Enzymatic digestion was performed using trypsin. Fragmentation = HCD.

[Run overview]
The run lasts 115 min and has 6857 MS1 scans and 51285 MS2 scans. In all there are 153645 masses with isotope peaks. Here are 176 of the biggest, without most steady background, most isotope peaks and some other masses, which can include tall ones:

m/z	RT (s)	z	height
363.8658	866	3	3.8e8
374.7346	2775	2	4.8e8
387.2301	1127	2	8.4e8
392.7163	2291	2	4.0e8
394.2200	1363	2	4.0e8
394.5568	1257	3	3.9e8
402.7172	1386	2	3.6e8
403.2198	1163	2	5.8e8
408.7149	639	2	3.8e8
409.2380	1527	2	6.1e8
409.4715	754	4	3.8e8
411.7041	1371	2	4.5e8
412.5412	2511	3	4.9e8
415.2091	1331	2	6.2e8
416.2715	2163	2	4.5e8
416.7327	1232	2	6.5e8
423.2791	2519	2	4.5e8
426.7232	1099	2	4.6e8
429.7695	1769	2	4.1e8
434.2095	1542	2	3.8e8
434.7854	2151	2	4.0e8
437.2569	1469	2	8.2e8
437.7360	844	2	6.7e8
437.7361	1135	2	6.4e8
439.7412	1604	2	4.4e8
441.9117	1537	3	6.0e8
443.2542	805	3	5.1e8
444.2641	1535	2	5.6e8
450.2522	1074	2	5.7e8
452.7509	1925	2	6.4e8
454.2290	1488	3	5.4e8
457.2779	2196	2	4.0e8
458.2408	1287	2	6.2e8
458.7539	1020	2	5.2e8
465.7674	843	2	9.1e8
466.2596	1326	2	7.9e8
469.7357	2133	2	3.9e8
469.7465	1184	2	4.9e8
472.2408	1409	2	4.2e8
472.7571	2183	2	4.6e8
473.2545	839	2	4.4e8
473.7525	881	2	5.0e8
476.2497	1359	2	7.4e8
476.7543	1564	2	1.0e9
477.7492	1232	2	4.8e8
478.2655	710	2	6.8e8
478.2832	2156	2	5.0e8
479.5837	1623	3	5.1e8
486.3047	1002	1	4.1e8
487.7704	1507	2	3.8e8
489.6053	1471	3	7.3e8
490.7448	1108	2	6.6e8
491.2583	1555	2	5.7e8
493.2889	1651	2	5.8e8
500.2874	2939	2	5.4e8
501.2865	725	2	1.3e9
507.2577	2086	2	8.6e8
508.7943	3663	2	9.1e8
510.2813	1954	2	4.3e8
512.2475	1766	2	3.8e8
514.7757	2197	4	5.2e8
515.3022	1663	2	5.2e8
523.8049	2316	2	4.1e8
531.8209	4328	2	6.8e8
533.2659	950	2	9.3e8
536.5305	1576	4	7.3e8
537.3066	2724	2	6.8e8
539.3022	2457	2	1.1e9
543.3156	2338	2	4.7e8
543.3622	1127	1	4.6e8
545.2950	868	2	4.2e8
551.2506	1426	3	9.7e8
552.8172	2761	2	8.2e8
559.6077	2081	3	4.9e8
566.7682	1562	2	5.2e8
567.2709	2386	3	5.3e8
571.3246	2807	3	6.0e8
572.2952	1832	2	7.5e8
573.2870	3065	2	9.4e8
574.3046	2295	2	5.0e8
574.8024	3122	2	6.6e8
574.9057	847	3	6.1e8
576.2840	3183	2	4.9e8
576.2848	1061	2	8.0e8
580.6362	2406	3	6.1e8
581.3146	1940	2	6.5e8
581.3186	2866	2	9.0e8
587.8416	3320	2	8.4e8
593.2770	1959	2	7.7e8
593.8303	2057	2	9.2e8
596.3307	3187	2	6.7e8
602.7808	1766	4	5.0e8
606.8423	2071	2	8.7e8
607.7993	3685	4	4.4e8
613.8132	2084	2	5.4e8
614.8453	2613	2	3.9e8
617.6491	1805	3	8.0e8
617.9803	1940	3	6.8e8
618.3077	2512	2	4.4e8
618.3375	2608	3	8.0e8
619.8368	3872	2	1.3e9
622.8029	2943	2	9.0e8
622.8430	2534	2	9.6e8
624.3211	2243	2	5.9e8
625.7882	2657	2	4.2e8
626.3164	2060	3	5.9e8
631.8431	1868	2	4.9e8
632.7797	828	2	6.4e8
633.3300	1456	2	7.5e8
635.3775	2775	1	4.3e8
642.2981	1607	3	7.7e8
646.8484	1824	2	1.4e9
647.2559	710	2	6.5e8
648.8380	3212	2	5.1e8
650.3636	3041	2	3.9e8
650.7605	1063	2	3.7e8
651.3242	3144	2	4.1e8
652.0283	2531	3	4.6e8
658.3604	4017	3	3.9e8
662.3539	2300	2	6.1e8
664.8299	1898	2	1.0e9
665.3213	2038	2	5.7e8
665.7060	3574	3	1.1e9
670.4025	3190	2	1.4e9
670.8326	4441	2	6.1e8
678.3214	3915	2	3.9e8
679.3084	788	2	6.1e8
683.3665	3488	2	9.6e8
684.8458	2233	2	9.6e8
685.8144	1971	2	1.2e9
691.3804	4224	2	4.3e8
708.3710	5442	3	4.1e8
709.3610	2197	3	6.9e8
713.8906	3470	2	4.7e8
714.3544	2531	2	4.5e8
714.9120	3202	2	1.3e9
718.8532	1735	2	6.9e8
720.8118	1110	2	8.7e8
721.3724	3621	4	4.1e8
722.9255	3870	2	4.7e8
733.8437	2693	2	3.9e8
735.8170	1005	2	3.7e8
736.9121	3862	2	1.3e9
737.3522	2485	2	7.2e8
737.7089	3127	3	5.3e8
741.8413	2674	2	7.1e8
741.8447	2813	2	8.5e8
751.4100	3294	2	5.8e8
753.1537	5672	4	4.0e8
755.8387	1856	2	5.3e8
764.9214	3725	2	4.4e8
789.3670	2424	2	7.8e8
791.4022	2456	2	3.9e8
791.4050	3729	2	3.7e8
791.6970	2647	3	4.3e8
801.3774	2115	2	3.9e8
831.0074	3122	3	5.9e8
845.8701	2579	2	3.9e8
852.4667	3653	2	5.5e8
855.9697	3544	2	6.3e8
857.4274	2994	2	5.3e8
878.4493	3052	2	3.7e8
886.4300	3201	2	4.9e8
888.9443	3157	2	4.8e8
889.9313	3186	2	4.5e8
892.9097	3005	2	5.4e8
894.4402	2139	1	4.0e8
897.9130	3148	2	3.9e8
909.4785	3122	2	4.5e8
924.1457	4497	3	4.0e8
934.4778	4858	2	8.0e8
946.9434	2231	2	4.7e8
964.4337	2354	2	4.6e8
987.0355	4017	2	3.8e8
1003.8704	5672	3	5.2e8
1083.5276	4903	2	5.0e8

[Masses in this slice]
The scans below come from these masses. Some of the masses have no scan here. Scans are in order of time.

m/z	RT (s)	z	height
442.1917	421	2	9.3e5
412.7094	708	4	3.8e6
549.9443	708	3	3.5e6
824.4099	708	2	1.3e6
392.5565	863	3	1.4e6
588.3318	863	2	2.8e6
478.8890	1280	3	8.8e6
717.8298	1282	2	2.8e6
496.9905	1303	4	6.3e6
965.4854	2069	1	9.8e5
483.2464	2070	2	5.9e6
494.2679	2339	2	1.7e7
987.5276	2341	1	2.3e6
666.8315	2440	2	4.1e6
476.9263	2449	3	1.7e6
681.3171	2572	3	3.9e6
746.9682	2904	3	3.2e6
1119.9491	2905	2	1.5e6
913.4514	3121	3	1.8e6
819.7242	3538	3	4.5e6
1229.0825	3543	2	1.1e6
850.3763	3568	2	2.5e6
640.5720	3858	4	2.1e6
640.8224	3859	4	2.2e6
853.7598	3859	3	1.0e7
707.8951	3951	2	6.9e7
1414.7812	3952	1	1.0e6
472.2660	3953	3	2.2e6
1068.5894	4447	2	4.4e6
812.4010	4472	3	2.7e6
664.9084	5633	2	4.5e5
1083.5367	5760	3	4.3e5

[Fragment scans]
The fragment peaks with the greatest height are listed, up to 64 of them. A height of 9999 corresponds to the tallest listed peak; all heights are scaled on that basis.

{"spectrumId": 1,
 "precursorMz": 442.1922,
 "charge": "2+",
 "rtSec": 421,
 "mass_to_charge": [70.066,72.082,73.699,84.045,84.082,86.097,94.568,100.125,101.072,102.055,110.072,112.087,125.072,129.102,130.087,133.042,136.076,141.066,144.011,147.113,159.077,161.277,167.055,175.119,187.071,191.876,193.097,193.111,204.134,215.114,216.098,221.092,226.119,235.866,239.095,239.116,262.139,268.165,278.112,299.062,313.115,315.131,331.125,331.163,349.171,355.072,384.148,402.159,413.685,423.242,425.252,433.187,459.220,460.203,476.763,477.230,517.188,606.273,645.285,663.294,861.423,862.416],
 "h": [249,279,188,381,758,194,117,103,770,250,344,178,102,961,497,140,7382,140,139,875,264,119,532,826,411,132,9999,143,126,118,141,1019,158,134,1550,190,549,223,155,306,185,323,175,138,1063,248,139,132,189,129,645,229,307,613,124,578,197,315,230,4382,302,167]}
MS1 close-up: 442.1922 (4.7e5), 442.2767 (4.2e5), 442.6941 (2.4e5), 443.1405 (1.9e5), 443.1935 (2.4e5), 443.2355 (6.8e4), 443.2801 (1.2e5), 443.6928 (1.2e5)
Best match: GYGEQSDK, 90%
Peak identities:
imm E-H2O	84.045
imm K-NH3	84.082
imm Q	101.072
imm E	102.055
y1-H2O+	129.102
y1-NH3+	130.087
imm Y	136.076
y1+	147.113
internal-GE-CO	159.077
internal-GE	187.071
a2+	193.097
internal-QS	216.098
b2+	221.092
y4++	239.116
y2+	262.139
b3+	278.112
internal-QSD-H2O	313.115
internal-GEQ	315.131
internal-QSD	331.125
y3-H2O+	331.163
y3+	349.171
internal-GEQS	402.159
y7++	413.685
prec-H2O++	433.187
y4-H2O+	459.220
y4-NH3+	460.203
y4+	477.230
y5+	606.273
y6-H2O+	645.285
y6+	663.294

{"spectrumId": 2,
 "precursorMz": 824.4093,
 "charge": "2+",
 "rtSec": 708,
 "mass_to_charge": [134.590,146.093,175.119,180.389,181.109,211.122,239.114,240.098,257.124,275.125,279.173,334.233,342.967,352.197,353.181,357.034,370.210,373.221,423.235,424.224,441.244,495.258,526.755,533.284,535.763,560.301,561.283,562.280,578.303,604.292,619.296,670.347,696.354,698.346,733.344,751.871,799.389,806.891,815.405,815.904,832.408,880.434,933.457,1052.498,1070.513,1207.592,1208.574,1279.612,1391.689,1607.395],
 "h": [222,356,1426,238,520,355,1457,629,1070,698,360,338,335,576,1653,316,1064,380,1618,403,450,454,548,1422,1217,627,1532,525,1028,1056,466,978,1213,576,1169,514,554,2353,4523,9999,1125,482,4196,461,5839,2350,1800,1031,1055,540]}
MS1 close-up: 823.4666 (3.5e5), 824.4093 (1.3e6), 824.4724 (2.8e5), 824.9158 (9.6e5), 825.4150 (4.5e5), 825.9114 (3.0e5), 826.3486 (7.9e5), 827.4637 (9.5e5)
Best match: QQLAHHTVNGC[Carbamidomethyl]NLR, 99%
Peak identities:
y1+	175.119
b2-H2O+	239.114
b2-NH3+	240.098
b2+	257.124
internal-HH	275.125
b3-H2O+	352.197
b3-NH3+	353.181
b3+	370.210
b4-H2O+	423.235
b4-NH3+	424.224
b4+	441.244
y9-H2O++	526.755
y9++	535.763
b5-H2O+	560.301
b5-NH3+	561.283
y4+	562.280
b5+	578.303
y10++	604.292
y5+	619.296
y12++	696.354
b6-NH3+	698.346
y6+	733.344
y13-NH3++	751.871
b7-NH3+	799.389
prec-H2O++	815.405
prec-NH3++	815.904
y7+	832.408
y8+	933.457
y9-H2O+	1052.498
y9+	1070.513
y10+	1207.592
y12+	1391.689

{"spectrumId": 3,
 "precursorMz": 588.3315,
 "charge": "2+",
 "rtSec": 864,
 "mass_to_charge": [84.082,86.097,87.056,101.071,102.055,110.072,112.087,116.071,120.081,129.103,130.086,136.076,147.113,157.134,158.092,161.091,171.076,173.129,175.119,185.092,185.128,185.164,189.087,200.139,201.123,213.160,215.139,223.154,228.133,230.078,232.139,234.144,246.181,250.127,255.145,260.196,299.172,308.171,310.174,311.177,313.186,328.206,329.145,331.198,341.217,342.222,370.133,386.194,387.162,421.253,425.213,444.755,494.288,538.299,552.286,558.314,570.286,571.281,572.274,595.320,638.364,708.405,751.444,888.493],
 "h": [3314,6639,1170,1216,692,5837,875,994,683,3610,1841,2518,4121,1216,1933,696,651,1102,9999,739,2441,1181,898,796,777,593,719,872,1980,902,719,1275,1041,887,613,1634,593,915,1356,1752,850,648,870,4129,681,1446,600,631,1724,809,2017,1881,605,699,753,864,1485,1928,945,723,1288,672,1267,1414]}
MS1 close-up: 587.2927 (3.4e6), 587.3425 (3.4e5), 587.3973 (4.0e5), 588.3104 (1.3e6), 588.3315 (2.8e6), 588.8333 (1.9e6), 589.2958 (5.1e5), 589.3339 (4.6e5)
Best match: STVHIGIHPSK, 99%
Peak identities:
imm K-NH3	84.082
imm L/I	86.097
imm H	110.072
y1-H2O+	129.103
y1-NH3+	130.086
y1+	147.113
a2+	161.091
b2-H2O+	171.076
b2+	189.087
y2+	234.144
internal-HIG	308.171
y3-H2O+	313.186
y3+	331.198
internal-HIGI	421.253
b4+	425.213
y8++	444.755
y9++	494.288
b5+	538.299
b6+	595.320
y6+	638.364
b7+	708.405
y7+	751.444
y8+	888.493

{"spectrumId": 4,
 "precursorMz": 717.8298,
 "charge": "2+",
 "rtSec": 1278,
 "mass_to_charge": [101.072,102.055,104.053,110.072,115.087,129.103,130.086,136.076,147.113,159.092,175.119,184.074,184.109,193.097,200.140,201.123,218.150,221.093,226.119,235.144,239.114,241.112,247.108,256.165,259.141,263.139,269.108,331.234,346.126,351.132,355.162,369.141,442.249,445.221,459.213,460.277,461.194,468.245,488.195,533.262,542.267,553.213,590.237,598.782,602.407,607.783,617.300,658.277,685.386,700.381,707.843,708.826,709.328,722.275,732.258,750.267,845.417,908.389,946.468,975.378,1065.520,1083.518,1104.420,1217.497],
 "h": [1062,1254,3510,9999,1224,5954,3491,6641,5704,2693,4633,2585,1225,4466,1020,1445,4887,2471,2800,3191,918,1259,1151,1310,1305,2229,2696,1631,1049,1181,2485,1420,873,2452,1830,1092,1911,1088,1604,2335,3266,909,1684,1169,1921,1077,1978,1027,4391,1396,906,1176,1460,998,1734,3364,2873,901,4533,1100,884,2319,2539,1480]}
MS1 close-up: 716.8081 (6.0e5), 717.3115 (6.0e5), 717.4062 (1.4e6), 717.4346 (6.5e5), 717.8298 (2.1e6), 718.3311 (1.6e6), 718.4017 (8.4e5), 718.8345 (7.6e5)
Best match: GYMHTC[Carbamidomethyl]PQELAK, 99%
Peak identities:
imm Q	101.072
imm E	102.055
imm M	104.053
imm H	110.072
y1-H2O+	129.103
y1-NH3+	130.086
imm Y	136.076
y1+	147.113
a2+	193.097
y2-H2O+	200.140
y2-NH3+	201.123
y2+	218.150
b2+	221.093
internal-PQ	226.119
internal-HT	239.114
internal-MH-CO	241.112
internal-MH	269.108
y3+	331.234
internal-PQE	355.162
y4+	460.277
internal-PQEL	468.245
b8++	488.195
y9-H2O++	533.262
y9++	542.267
b5+	590.237
y10-H2O++	598.782
y10++	607.783
y6+	685.386
prec-H2O++	708.826
prec-NH3++	709.328
a6+	722.275
b6-H2O+	732.258
b6+	750.267
y7+	845.417
y8+	946.468
b8+	975.378
y9-H2O+	1065.520
y9+	1083.518
b9+	1104.420
b10+	1217.497

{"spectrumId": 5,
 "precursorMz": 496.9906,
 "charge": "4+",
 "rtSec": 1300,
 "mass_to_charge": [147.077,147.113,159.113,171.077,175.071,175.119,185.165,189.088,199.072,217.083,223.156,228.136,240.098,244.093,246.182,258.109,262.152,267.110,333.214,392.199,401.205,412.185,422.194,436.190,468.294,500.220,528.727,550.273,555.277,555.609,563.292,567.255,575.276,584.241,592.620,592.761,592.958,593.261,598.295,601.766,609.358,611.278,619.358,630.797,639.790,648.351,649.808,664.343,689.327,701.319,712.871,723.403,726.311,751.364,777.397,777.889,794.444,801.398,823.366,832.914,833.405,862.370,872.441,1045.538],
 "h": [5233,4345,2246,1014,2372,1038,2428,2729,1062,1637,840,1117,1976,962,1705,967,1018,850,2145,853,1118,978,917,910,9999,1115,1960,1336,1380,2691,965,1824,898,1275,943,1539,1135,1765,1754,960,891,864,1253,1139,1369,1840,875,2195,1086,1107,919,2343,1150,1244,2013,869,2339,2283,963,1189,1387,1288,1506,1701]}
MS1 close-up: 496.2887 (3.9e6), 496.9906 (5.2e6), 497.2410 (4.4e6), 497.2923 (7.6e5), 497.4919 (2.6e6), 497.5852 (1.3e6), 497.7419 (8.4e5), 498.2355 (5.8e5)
Best match: SSEQEEHINHANLYSVK, 99%
Peak identities:
a2+	147.077
y1+	147.113
b2+	175.071
y2+	246.182
y3+	333.214
y5+	609.358
y11++	648.351
y12++	712.871
y6+	723.403
y13++	777.397
y7+	794.444
y14-NH3++	832.914
y9+	1045.538

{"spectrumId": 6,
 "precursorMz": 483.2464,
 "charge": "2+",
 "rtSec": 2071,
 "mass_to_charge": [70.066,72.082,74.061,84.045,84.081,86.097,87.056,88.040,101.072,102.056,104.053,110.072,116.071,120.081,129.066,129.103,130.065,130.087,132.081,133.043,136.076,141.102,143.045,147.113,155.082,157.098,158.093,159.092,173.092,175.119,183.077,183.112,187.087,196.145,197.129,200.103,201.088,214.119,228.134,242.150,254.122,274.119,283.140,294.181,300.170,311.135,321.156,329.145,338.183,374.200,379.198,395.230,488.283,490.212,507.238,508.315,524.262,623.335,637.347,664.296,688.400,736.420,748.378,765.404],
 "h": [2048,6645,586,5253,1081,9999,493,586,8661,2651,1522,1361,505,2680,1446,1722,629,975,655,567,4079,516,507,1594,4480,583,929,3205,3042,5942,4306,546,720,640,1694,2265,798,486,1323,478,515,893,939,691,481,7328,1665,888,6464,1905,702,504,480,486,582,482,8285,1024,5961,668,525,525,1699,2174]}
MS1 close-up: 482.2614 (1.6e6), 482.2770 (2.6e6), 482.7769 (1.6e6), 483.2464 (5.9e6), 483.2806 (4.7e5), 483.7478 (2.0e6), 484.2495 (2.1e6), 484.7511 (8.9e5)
Best match: EAQLWYR, 99%
Peak identities:
imm E-H2O	84.045
imm L/I	86.097
imm Q	101.072
a1+	102.056
imm Y	136.076
y1-NH3+	158.093
imm W	159.092
a2+	173.092
y1+	175.119
b2-H2O+	183.077
internal-AQ	200.103
b2+	201.088
internal-QL	242.150
internal-LW	300.170
b3-H2O+	311.135
y2-NH3+	321.156
b3+	329.145
y2+	338.183
y3-NH3+	507.238
y3+	524.262
y4+	637.347
y5-NH3+	748.378
y5+	765.404

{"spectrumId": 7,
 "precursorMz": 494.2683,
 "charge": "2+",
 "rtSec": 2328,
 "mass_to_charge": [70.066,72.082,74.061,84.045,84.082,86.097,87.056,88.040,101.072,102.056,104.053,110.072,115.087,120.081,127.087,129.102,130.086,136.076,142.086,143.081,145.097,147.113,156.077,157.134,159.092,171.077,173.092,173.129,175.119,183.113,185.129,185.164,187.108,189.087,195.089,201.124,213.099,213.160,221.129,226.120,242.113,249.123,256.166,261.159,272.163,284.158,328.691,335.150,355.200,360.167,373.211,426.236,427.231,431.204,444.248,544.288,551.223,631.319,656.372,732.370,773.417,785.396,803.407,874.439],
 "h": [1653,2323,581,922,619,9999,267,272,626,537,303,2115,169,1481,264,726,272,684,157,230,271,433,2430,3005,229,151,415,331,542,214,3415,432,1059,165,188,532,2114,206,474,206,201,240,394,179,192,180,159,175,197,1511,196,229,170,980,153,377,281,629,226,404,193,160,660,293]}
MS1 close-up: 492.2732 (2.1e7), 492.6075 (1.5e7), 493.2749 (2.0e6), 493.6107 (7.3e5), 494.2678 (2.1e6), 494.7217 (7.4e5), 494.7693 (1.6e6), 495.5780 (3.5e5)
Best match: LAATSLAFGH, 99%
Peak identities:
imm T	74.061
imm L/I	86.097
imm H	110.072
internal-AA-CO	115.087
imm F	120.081
internal-AA	143.081
internal-AT-CO	145.097
y1+	156.077
a2+	157.134
internal-TS-H2O	171.077
internal-AT	173.092
internal-SL-CO	173.129
internal-SL-H2O	183.113
b2+	185.129
internal-TS	189.087
y2-H2O+	195.089
internal-SL	201.124
y2+	213.099
b3+	256.166
internal-SLA	272.163
y3+	360.167
internal-ATSL	373.211
b5-H2O+	426.236
y4+	431.204
b5+	444.248
y5+	544.288
y6+	631.319
y7+	732.370
y8-H2O+	785.396
y8+	803.407
y9+	874.439

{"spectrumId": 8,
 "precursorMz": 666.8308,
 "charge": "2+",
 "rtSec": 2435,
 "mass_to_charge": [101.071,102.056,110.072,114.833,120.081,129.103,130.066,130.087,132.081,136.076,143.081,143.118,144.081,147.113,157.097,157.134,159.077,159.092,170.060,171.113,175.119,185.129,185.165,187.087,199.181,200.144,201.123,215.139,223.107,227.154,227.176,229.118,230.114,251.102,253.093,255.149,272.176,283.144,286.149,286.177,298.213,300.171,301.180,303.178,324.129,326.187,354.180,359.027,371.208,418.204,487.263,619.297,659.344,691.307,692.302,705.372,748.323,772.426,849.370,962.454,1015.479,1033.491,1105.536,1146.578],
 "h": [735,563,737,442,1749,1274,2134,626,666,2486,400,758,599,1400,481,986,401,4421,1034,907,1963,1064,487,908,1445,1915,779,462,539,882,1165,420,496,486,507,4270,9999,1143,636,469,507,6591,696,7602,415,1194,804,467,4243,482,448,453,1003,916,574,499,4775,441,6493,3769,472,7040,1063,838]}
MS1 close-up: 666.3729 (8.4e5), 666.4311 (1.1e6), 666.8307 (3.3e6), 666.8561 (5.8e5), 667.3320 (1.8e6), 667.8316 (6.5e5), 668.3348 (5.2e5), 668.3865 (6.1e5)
Best match: WLALTGGSEDQR, 99%
Peak identities:
imm Q	101.071
imm E	102.056
internal-LA-CO	157.134
internal-TG	159.077
imm W	159.092
y1+	175.119
internal-LA	185.129
internal-LT	215.139
a2+	272.176
y2-NH3+	286.149
internal-ALT	286.177
internal-LAL	298.213
b2+	300.171
y2+	303.178
b3+	371.208
y3+	418.204
y6+	691.307
y7+	748.323
y8+	849.370
y9+	962.454
y10-H2O+	1015.479
y10+	1033.491
y11+	1146.578

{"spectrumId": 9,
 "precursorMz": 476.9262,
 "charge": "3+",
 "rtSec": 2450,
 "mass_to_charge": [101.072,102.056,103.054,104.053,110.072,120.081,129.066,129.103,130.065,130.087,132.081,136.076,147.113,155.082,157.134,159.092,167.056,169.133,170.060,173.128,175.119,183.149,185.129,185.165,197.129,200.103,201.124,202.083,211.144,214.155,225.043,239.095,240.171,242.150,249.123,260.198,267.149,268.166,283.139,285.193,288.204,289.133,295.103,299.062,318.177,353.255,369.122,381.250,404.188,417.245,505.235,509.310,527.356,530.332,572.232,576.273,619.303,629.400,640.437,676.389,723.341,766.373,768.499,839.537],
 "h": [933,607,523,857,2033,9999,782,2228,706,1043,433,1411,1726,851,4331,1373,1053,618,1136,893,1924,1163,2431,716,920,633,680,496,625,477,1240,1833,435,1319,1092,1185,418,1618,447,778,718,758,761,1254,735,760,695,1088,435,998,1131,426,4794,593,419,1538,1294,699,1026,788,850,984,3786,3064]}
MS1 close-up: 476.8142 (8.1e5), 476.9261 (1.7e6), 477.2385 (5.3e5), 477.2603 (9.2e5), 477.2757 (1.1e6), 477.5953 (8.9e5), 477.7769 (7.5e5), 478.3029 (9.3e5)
Best match: NSDSSVPIVLVGNK, 90%
Peak identities:
y1-H2O+	129.103
y1-NH3+	130.087
y1+	147.113
b2+	202.083
y3+	318.177
y4+	417.245
y5+	530.332
b6-H2O+	572.232
y6+	629.400
y8+	839.537
Apparently also in the isolation window: IAGALPGIIK (2+), giving b2+ 185.129, b3+ 242.150, y2+ 260.198, y5+ 527.356, y6+ 640.437, y8+ 768.499

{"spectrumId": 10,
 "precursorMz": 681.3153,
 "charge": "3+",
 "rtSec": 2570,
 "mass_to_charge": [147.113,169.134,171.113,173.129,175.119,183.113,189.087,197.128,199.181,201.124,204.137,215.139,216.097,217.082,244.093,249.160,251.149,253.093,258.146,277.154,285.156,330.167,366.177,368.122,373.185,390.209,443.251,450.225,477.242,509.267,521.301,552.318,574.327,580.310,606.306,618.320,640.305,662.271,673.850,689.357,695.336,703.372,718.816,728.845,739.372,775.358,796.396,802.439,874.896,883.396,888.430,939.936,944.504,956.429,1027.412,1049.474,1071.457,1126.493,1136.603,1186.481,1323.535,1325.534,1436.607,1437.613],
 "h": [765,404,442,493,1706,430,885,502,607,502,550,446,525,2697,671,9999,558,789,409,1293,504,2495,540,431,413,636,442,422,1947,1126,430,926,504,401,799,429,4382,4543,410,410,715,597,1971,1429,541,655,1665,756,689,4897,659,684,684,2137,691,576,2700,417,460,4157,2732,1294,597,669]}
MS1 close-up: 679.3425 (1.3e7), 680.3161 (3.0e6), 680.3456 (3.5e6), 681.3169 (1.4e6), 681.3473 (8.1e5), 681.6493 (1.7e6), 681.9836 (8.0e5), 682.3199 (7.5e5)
Best match: YISEILHDDC[Carbamidomethyl]GVYSNTR, 99%
Peak identities:
internal-IS-CO	173.129
y1+	175.119
internal-IS-H2O	183.113
internal-SE-CO	189.087
internal-IS	201.124
internal-NT	216.097
internal-SE	217.082
a2+	249.160
internal-LH	251.149
internal-HD	253.093
b2+	277.154
internal-ISE	330.167
internal-LHD	366.177
internal-HDD	368.122
y3-NH3+	373.185
y3+	390.209
internal-ISEI	443.251
y4+	477.242
b5+	606.306
y5+	640.305
y11++	662.271
y12++	718.816
y6+	739.372
y13++	775.358
y7+	796.396
y15++	883.396
y16++	939.936
y8+	956.429
y9+	1071.457
y10+	1186.481
y11+	1323.535
y12+	1436.607
y12+ 13C	1437.613

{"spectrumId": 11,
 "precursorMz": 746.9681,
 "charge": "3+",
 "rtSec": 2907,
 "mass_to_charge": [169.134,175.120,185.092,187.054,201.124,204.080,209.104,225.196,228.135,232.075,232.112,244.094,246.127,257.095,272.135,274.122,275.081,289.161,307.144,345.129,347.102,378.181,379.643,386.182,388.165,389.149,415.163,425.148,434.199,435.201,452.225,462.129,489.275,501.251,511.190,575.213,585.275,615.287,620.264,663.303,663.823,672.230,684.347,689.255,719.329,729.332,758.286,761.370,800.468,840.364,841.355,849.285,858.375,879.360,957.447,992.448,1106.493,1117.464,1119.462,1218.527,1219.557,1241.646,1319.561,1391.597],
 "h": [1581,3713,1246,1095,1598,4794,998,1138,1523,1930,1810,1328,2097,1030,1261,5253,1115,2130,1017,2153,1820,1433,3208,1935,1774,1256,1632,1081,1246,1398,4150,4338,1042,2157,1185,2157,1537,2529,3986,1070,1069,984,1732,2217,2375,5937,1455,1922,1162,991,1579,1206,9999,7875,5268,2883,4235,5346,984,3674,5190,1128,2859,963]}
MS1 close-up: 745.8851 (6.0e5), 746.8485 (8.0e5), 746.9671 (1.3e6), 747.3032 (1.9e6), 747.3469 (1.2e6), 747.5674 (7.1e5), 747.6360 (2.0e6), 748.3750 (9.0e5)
Best match: C[Carbamidomethyl]ADDLNC[Carbamidomethyl]ATTC[Carbamidomethyl]VENYYNR, 99%
Peak identities:
y1+	175.120
a2+	204.080
internal-LN	228.135
b2+	232.075
internal-EN	244.094
y2-NH3+	272.135
internal-NC[Carbamidomethyl]	275.081
y2+	289.161
b3+	347.102
internal-LNC[Carbamidomethyl]	388.165
internal-C[Carbamidomethyl]VE	389.149
y3-NH3+	435.201
y3+	452.225
b4+	462.129
b5+	575.213
y4+	615.287
b6-NH3+	672.230
b6+	689.255
y5+	729.332
y6-H2O+	840.364
y6-NH3+	841.355
b7+	849.285
y6+	858.375
y7+	957.447
y8+	1117.464
y9+	1218.527
y10+	1319.561

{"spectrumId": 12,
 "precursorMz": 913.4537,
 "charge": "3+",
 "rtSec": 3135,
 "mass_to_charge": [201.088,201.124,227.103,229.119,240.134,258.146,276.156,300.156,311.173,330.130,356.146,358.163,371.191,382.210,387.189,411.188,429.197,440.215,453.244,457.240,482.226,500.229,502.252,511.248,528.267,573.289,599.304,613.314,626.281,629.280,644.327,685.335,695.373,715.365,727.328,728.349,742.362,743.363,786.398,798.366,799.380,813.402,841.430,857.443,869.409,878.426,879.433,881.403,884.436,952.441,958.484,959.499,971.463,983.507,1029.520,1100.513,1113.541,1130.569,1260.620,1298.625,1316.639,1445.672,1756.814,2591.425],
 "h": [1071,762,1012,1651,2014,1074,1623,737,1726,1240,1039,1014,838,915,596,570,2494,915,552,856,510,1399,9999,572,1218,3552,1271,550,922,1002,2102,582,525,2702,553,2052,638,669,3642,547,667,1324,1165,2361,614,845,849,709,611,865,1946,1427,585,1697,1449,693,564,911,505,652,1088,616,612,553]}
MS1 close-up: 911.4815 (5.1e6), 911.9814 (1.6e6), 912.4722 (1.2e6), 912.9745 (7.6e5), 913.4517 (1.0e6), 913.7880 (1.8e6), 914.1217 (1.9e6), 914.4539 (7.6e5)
Best match: VEEAVAEIAAPAAAEGETATAAAAAPEEK, 99%
Peak identities:
internal-EA	201.088
a2+	201.124
internal-PE	227.103
b2+	229.119
internal-AAP	240.134
y2-H2O+	258.146
y2+	276.156
internal-EAV	300.156
internal-AAPA	311.173
internal-EEA	330.130
internal-PEE	356.146
b3+	358.163
internal-EAVA	371.191
y3-H2O+	387.189
b4-H2O+	411.188
b4+	429.197
internal-PAAAE	440.215
y4+	502.252
b5+	528.267
y5+	573.289
b6+	599.304
y6+	644.327
y7+	715.365
b7+	728.349
y8+	786.398
b8+	841.430
y9+	857.443
y19-H2O++	869.409
y19++	878.426
y10+	958.484
b10+	983.507
y11+	1029.520
y12-NH3+	1113.541
y12+	1130.569
y14-H2O+	1298.625
y14+	1316.639
y15+	1445.672

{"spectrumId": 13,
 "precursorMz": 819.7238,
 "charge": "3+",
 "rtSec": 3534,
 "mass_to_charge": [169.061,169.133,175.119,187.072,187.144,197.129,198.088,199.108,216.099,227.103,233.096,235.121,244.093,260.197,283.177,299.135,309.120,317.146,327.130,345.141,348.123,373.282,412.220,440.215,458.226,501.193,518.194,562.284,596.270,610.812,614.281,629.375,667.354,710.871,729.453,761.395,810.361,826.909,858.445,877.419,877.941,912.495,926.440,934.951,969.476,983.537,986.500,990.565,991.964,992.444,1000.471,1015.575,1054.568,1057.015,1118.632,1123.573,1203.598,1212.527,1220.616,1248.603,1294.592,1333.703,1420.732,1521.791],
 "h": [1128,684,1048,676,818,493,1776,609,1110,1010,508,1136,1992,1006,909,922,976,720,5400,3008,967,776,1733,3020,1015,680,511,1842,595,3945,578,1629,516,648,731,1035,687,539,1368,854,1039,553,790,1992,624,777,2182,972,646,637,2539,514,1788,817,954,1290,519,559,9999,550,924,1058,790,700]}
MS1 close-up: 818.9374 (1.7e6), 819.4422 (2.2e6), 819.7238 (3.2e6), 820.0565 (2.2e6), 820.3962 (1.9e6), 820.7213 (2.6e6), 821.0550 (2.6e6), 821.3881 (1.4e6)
Best match: [Acetyl]-SGGTIMDTMTSLPHQNDQNVIR, 99%
Peak identities:
b2-H2O+	169.061
y1+	175.119
b2+	187.072
a3+	216.099
internal-TM	233.096
internal-PH	235.121
b3+	244.093
a4+	317.146
b4-H2O+	327.130
b4+	345.141
internal-MDT	348.123
b5-H2O+	440.215
b5+	458.226
y9++	562.284
y10++	610.812
y5+	629.375
y11++	667.354
y12++	710.871
y13++	761.395
y14++	826.909
y7+	858.445
y16-NH3++	926.440
y16++	934.951
y8-NH3+	969.476
y8+	986.500
y17-NH3++	991.964
y17++	1000.471
y18++	1057.015
y9+	1123.573
y10-NH3+	1203.598
y10+	1220.616
y11+	1333.703
y12+	1420.732
y13+	1521.791

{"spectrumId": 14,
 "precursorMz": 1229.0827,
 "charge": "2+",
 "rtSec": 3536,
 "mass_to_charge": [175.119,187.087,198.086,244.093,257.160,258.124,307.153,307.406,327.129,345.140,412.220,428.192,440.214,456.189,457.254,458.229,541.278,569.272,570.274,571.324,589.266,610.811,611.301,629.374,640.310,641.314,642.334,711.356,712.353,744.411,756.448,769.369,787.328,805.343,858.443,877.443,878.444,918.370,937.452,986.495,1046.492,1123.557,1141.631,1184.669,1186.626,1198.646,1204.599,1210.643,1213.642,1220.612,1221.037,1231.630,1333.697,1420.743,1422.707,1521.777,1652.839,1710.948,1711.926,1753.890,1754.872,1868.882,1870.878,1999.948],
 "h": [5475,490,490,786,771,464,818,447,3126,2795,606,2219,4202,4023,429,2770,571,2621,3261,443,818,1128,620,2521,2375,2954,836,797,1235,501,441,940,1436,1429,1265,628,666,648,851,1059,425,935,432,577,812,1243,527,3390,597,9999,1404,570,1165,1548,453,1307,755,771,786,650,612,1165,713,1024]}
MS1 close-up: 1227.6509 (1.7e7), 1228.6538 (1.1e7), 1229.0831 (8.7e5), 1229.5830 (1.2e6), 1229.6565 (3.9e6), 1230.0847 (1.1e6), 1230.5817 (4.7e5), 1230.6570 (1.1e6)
The same neutral mass as scan 13, at another charge and at about the same time. Recurring here: scan 13's y5+, y7+, y8+, y9+, y10+, y11+, y12+ and y13+.
Best match: [Acetyl]-SGGTIMDTMTSLPHQNDQNVIR, 99%
Peak identities:
y1+	175.119
b3+	244.093
b4-H2O+	327.129
b4+	345.140
b5-H2O+	440.214
b5+	458.229
b6+	589.266
y5+	629.374
y6+	744.411
b8-H2O+	787.328
b8+	805.343
y7+	858.443
y15++	877.443
b9-H2O+	918.370
y8+	986.495
y9+	1123.557
y10+	1220.612
y11+	1333.697
y12+	1420.743
y13+	1521.777
y14+	1652.839
y15+	1753.890
y16+	1868.882
y17+	1999.948

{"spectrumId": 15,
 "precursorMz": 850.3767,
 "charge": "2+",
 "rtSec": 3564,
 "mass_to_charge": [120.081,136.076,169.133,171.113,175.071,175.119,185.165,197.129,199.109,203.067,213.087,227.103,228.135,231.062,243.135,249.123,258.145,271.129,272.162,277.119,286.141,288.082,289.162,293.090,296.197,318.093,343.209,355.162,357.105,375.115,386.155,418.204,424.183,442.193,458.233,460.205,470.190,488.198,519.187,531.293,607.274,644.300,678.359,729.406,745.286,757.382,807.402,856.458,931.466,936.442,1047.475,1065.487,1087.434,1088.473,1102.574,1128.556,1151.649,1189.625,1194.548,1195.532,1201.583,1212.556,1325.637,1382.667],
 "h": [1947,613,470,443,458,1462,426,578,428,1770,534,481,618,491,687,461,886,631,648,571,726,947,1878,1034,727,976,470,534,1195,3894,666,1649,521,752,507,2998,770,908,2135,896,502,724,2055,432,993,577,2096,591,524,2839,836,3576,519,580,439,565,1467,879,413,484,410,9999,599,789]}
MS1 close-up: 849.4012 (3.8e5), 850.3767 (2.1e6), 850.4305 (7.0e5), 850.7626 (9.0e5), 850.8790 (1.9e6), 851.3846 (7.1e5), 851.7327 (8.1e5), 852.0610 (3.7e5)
Best match: SDDGIFEEEFIENR, 99%
Peak identities:
imm F	120.081
internal-GI	171.113
a2+	175.071
y1+	175.119
b2+	203.067
internal-DD	231.062
internal-IE	243.135
internal-FE-CO	249.123
internal-FE	277.119
internal-DGI	286.141
internal-DDG	288.082
y2+	289.162
b3+	318.093
b4-H2O+	357.105
b4+	375.115
y3+	418.204
a5+	460.205
b5-H2O+	470.190
b5+	488.198
y4+	531.293
y5+	678.359
y6+	807.402
y7+	936.442
y8-H2O+	1047.475
y8+	1065.487
y9-H2O+	1194.548
y9-NH3+	1195.532
y9+	1212.556
y10+	1325.637
y11+	1382.667

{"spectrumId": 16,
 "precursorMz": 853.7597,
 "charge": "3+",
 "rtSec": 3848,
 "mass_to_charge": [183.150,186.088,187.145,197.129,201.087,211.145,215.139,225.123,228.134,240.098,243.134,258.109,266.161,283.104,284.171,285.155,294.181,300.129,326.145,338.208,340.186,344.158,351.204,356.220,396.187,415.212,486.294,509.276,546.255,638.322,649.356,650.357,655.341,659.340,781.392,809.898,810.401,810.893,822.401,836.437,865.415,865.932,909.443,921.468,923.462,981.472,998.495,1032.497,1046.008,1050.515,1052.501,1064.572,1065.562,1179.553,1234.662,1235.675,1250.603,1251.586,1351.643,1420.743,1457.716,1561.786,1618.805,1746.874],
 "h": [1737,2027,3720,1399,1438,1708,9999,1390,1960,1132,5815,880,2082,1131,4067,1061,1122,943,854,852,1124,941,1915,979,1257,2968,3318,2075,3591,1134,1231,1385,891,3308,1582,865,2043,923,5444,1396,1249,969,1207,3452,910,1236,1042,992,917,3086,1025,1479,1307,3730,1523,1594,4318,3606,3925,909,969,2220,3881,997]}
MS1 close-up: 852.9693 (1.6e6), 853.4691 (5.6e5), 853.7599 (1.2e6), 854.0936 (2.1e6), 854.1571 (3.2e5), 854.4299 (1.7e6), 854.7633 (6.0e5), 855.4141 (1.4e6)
Best match: ELLNGQSAQGPLTAEEVYLMMHK, 99%
Peak identities:
internal-PL-CO	183.150
internal-GQ	186.088
internal-AE	201.087
internal-PL	211.145
a2+	215.139
b2-H2O+	225.123
internal-LN	228.134
b2+	243.134
y2-H2O+	266.161
y2+	284.171
internal-LNG	285.155
internal-NGQ	300.129
b3-H2O+	338.208
internal-GQSA	344.158
b3+	356.220
y3+	415.212
b5-H2O+	509.276
y4+	546.255
b6-NH3+	638.322
b6+	655.341
y5+	659.340
y13++	781.392
y14++	809.898
y6+	822.401
y15-NH3++	865.415
y16++	909.443
y7+	921.468
b9-H2O+	923.462
b10-NH3+	981.472
b10+	998.495
y8-H2O+	1032.497
y8+	1050.515
y9+	1179.553
y10+	1250.603
y11+	1351.643
y13+	1561.786
y14+	1618.805
y15+	1746.874

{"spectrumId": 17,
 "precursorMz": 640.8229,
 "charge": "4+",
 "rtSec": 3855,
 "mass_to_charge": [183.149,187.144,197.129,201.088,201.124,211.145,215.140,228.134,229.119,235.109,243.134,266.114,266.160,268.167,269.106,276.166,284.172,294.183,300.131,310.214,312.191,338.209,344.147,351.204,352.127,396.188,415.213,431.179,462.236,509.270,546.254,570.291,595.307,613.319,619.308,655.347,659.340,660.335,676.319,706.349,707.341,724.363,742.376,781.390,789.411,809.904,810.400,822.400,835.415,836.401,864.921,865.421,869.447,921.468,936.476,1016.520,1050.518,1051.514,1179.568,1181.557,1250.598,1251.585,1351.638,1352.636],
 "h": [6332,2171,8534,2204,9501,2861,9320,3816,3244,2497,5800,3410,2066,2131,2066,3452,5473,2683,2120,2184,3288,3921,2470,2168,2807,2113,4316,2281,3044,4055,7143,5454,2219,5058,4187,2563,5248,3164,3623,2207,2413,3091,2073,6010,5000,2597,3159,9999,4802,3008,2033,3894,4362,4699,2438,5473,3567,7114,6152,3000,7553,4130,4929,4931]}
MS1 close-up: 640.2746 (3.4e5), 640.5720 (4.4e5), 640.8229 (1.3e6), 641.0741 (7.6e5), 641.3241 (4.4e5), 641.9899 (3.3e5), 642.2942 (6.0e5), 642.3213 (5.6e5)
Best match: ELLNGQSAQGPLTAEEVYLMMHK isolated at M+1, 99%
Peak identities:
internal-PL-CO	183.149
internal-AE	201.088
internal-EV-CO	201.124
internal-PL	211.145
a2+	215.140
internal-LN	228.134
internal-EV	229.119
b2+	243.134
y2-H2O+	266.160
internal-GPL	268.167
internal-MH	269.106
y2+	284.172
internal-PLT-H2O	294.183
internal-NGQ	300.131
internal-PLT	312.191
b3-H2O+	338.209
y3+	415.213
internal-TAEE	431.179
b5-H2O+	509.270
y4+	546.254
b6+	655.347
y5+	659.340
y11++	676.319
b7-H2O+	724.363
b7+	742.376
y13++	781.390
y14++	809.904
y14++ 13C	810.400
y6+	822.400
y15-H2O++	864.921
y15-NH3++	865.421
y7+	921.468
y8+	1050.518
y8+ 13C	1051.514
y9+	1179.568
y10+	1250.598
y11+	1351.638
y11+ 13C	1352.636

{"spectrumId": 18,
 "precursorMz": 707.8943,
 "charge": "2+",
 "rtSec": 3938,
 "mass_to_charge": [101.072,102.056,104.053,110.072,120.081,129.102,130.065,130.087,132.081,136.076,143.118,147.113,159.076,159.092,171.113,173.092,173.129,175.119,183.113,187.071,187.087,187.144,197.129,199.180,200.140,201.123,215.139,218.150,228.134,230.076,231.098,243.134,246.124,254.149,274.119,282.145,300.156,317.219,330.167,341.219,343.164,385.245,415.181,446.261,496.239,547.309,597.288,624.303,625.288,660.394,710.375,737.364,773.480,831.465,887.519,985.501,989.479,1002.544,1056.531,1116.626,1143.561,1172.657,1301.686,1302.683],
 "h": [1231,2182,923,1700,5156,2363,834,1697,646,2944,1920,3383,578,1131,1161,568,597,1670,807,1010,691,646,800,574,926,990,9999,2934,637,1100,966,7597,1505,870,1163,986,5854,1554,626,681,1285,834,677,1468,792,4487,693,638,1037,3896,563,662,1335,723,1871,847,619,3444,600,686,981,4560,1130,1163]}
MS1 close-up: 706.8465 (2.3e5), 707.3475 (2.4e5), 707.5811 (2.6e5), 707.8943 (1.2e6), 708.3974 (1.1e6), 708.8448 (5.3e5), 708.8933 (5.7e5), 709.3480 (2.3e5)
Best match: IEGLDNLITEVAK, 99%
Peak identities:
imm E	102.056
y1-H2O+	129.102
y1-NH3+	130.087
internal-GL-CO	143.118
y1+	147.113
internal-EG-CO	159.076
internal-GL	171.113
internal-EG	187.071
y2-H2O+	200.140
y2-NH3+	201.123
a2+	215.139
y2+	218.150
internal-NL	228.134
internal-DN	230.076
internal-TE	231.098
b2+	243.134
b3-H2O+	282.145
b3+	300.156
y3+	317.219
internal-TEV	330.167
internal-NLI	341.219
internal-LDN	343.164
internal-EGLD	415.181
y4+	446.261
y5+	547.309
b6-H2O+	624.303
b6-NH3+	625.288
y6+	660.394
y7+	773.480
y8+	887.519
y9+	1002.544
y11+	1172.657
y12+	1301.686
y12+ 13C	1302.683

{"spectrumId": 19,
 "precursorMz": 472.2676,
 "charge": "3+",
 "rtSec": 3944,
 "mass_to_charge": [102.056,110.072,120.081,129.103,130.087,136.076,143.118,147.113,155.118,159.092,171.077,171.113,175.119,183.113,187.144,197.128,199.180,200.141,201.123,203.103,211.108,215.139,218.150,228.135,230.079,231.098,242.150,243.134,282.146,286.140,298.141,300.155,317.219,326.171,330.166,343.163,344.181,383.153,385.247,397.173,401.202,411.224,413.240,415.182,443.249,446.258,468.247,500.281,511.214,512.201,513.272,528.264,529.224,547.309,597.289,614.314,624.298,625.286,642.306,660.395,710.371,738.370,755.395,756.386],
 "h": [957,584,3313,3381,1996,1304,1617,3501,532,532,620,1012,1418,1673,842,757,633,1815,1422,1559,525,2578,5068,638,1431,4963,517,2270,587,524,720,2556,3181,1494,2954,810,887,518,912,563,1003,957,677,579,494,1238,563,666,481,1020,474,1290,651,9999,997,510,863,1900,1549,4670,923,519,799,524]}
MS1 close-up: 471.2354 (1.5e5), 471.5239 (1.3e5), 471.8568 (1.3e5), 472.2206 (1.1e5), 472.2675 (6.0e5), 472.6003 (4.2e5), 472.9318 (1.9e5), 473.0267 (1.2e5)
Same neutral mass as scan 18, in a different charge state and at about the same time. Shared peaks include scan 18's b2+, b3+, y1+, y2+, y3+, y4+, y5+ and y6+.
Best match: IEGLDNLITEVAK, 99%
Peak identities:
imm E	102.056
y1-H2O+	129.103
y1-NH3+	130.087
internal-GL-CO	143.118
y1+	147.113
internal-GL	171.113
y2-H2O+	200.141
y2-NH3+	201.123
internal-TE-CO	203.103
a2+	215.139
y2+	218.150
internal-NL	228.135
internal-DN	230.079
internal-TE	231.098
b2+	243.134
b3-H2O+	282.146
internal-GLD	286.140
b3+	300.155
y3+	317.219
internal-ITE-H2O	326.171
internal-TEV	330.166
internal-LDN	343.163
internal-ITE	344.181
a4+	385.247
internal-TEVA	401.202
b4+	413.240
internal-EGLD	415.182
internal-ITEV	443.249
y4+	446.258
b5+	528.264
y5+	547.309
a6+	614.314
b6-H2O+	624.298
b6-NH3+	625.286
b6+	642.306
y6+	660.395
b7-NH3+	738.370
b7+	755.395

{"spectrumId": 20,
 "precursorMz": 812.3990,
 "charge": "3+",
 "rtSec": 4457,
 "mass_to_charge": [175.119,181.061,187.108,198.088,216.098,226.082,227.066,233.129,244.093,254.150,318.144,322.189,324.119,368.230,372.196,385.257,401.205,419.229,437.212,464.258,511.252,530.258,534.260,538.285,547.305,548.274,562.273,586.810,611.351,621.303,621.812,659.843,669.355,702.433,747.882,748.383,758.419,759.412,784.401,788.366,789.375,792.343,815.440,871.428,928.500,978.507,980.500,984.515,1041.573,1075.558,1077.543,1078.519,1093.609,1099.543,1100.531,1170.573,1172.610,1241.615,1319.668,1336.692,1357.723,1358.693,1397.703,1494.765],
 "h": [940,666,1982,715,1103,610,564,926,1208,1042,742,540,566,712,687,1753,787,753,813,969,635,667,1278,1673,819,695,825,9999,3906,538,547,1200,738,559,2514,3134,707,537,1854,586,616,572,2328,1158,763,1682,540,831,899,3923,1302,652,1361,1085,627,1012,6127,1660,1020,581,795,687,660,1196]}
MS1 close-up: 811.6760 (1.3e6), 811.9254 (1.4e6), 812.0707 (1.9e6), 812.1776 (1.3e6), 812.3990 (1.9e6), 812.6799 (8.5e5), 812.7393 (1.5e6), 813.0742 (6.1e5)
Best match: not identified
Several fragments fit a peptide of similar m/z: QDPLVAHLALYDVVNTPGVAADLSHIDSNAK (4+), giving b2+ 244.093, y8+ 871.428, y9+ 984.515, y10+ 1099.543, y11+ 1170.573, y12+ 1241.615, b12+ 1336.692, y14+ 1397.703

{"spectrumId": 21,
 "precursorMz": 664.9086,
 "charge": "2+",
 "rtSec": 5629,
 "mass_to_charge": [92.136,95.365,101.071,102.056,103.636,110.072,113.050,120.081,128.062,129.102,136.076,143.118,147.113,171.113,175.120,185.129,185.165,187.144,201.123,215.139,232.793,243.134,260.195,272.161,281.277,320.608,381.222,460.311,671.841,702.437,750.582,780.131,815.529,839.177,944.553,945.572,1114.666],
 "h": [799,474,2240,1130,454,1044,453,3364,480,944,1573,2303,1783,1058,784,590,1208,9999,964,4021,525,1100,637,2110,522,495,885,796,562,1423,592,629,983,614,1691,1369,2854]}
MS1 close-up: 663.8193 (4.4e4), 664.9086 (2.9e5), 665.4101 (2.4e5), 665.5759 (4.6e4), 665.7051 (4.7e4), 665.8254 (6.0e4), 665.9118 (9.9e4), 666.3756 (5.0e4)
Best match: TLGLELLESLLK, 99%
Peak identities:
imm E	102.056
y1-H2O+	129.102
internal-LG-CO	143.118
y1+	147.113
internal-LG	171.113
a2+	187.144
internal-SL	201.123
b2+	215.139
internal-LE	243.134
y2+	260.195
b3+	272.161
y4+	460.311
y6+	702.437
y7+	815.529
y8+	944.553
y10+	1114.666

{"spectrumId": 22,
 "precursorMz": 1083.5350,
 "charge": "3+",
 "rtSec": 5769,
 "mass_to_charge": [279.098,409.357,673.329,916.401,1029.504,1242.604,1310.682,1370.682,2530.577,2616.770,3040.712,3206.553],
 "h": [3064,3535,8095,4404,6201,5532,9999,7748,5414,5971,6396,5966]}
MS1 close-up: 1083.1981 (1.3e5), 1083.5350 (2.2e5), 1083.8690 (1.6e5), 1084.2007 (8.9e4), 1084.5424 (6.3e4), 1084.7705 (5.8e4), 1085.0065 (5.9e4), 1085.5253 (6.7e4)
Best match: YDAPASTTMSAILLDDVINNLELNPEHYK isolated at M+1, 60%
Peak identities:
b2+	279.098
y5+	673.329
y8+	1029.504
y11+	1370.682

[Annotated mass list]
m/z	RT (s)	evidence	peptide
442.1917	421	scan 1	GYGEQSDK
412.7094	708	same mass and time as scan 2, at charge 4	QQLAHHTVNGC[Carbamidomethyl]NLR
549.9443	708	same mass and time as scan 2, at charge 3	QQLAHHTVNGC[Carbamidomethyl]NLR
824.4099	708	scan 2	QQLAHHTVNGC[Carbamidomethyl]NLR
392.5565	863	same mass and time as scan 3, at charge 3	STVHIGIHPSK
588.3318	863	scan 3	STVHIGIHPSK
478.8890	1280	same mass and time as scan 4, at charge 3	GYMHTC[Carbamidomethyl]PQELAK
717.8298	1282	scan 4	GYMHTC[Carbamidomethyl]PQELAK
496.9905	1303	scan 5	SSEQEEHINHANLYSVK
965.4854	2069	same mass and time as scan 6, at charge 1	EAQLWYR
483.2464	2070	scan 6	EAQLWYR
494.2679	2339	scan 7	LAATSLAFGH
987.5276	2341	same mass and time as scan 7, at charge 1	LAATSLAFGH
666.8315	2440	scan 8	WLALTGGSEDQR
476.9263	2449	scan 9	NSDSSVPIVLVGNK
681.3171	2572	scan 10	YISEILHDDC[Carbamidomethyl]GVYSNTR
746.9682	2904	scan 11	C[Carbamidomethyl]ADDLNC[Carbamidomethyl]ATTC[Carbamidomethyl]VENYYNR
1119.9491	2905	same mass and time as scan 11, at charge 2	C[Carbamidomethyl]ADDLNC[Carbamidomethyl]ATTC[Carbamidomethyl]VENYYNR
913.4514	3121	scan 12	VEEAVAEIAAPAAAEGETATAAAAAPEEK
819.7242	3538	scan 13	[Acetyl]-SGGTIMDTMTSLPHQNDQNVIR
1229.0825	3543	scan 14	[Acetyl]-SGGTIMDTMTSLPHQNDQNVIR
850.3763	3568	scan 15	SDDGIFEEEFIENR
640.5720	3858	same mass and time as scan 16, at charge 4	ELLNGQSAQGPLTAEEVYLMMHK
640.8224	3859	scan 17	ELLNGQSAQGPLTAEEVYLMMHK isolated at M+1
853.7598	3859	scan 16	ELLNGQSAQGPLTAEEVYLMMHK
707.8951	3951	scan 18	IEGLDNLITEVAK
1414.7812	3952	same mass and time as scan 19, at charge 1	IEGLDNLITEVAK
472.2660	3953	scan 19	IEGLDNLITEVAK
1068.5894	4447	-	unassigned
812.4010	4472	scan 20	unassigned
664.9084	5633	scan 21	TLGLELLESLLK
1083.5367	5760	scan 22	YDAPASTTMSAILLDDVINNLELNPEHYK isolated at M+1 (uncertain)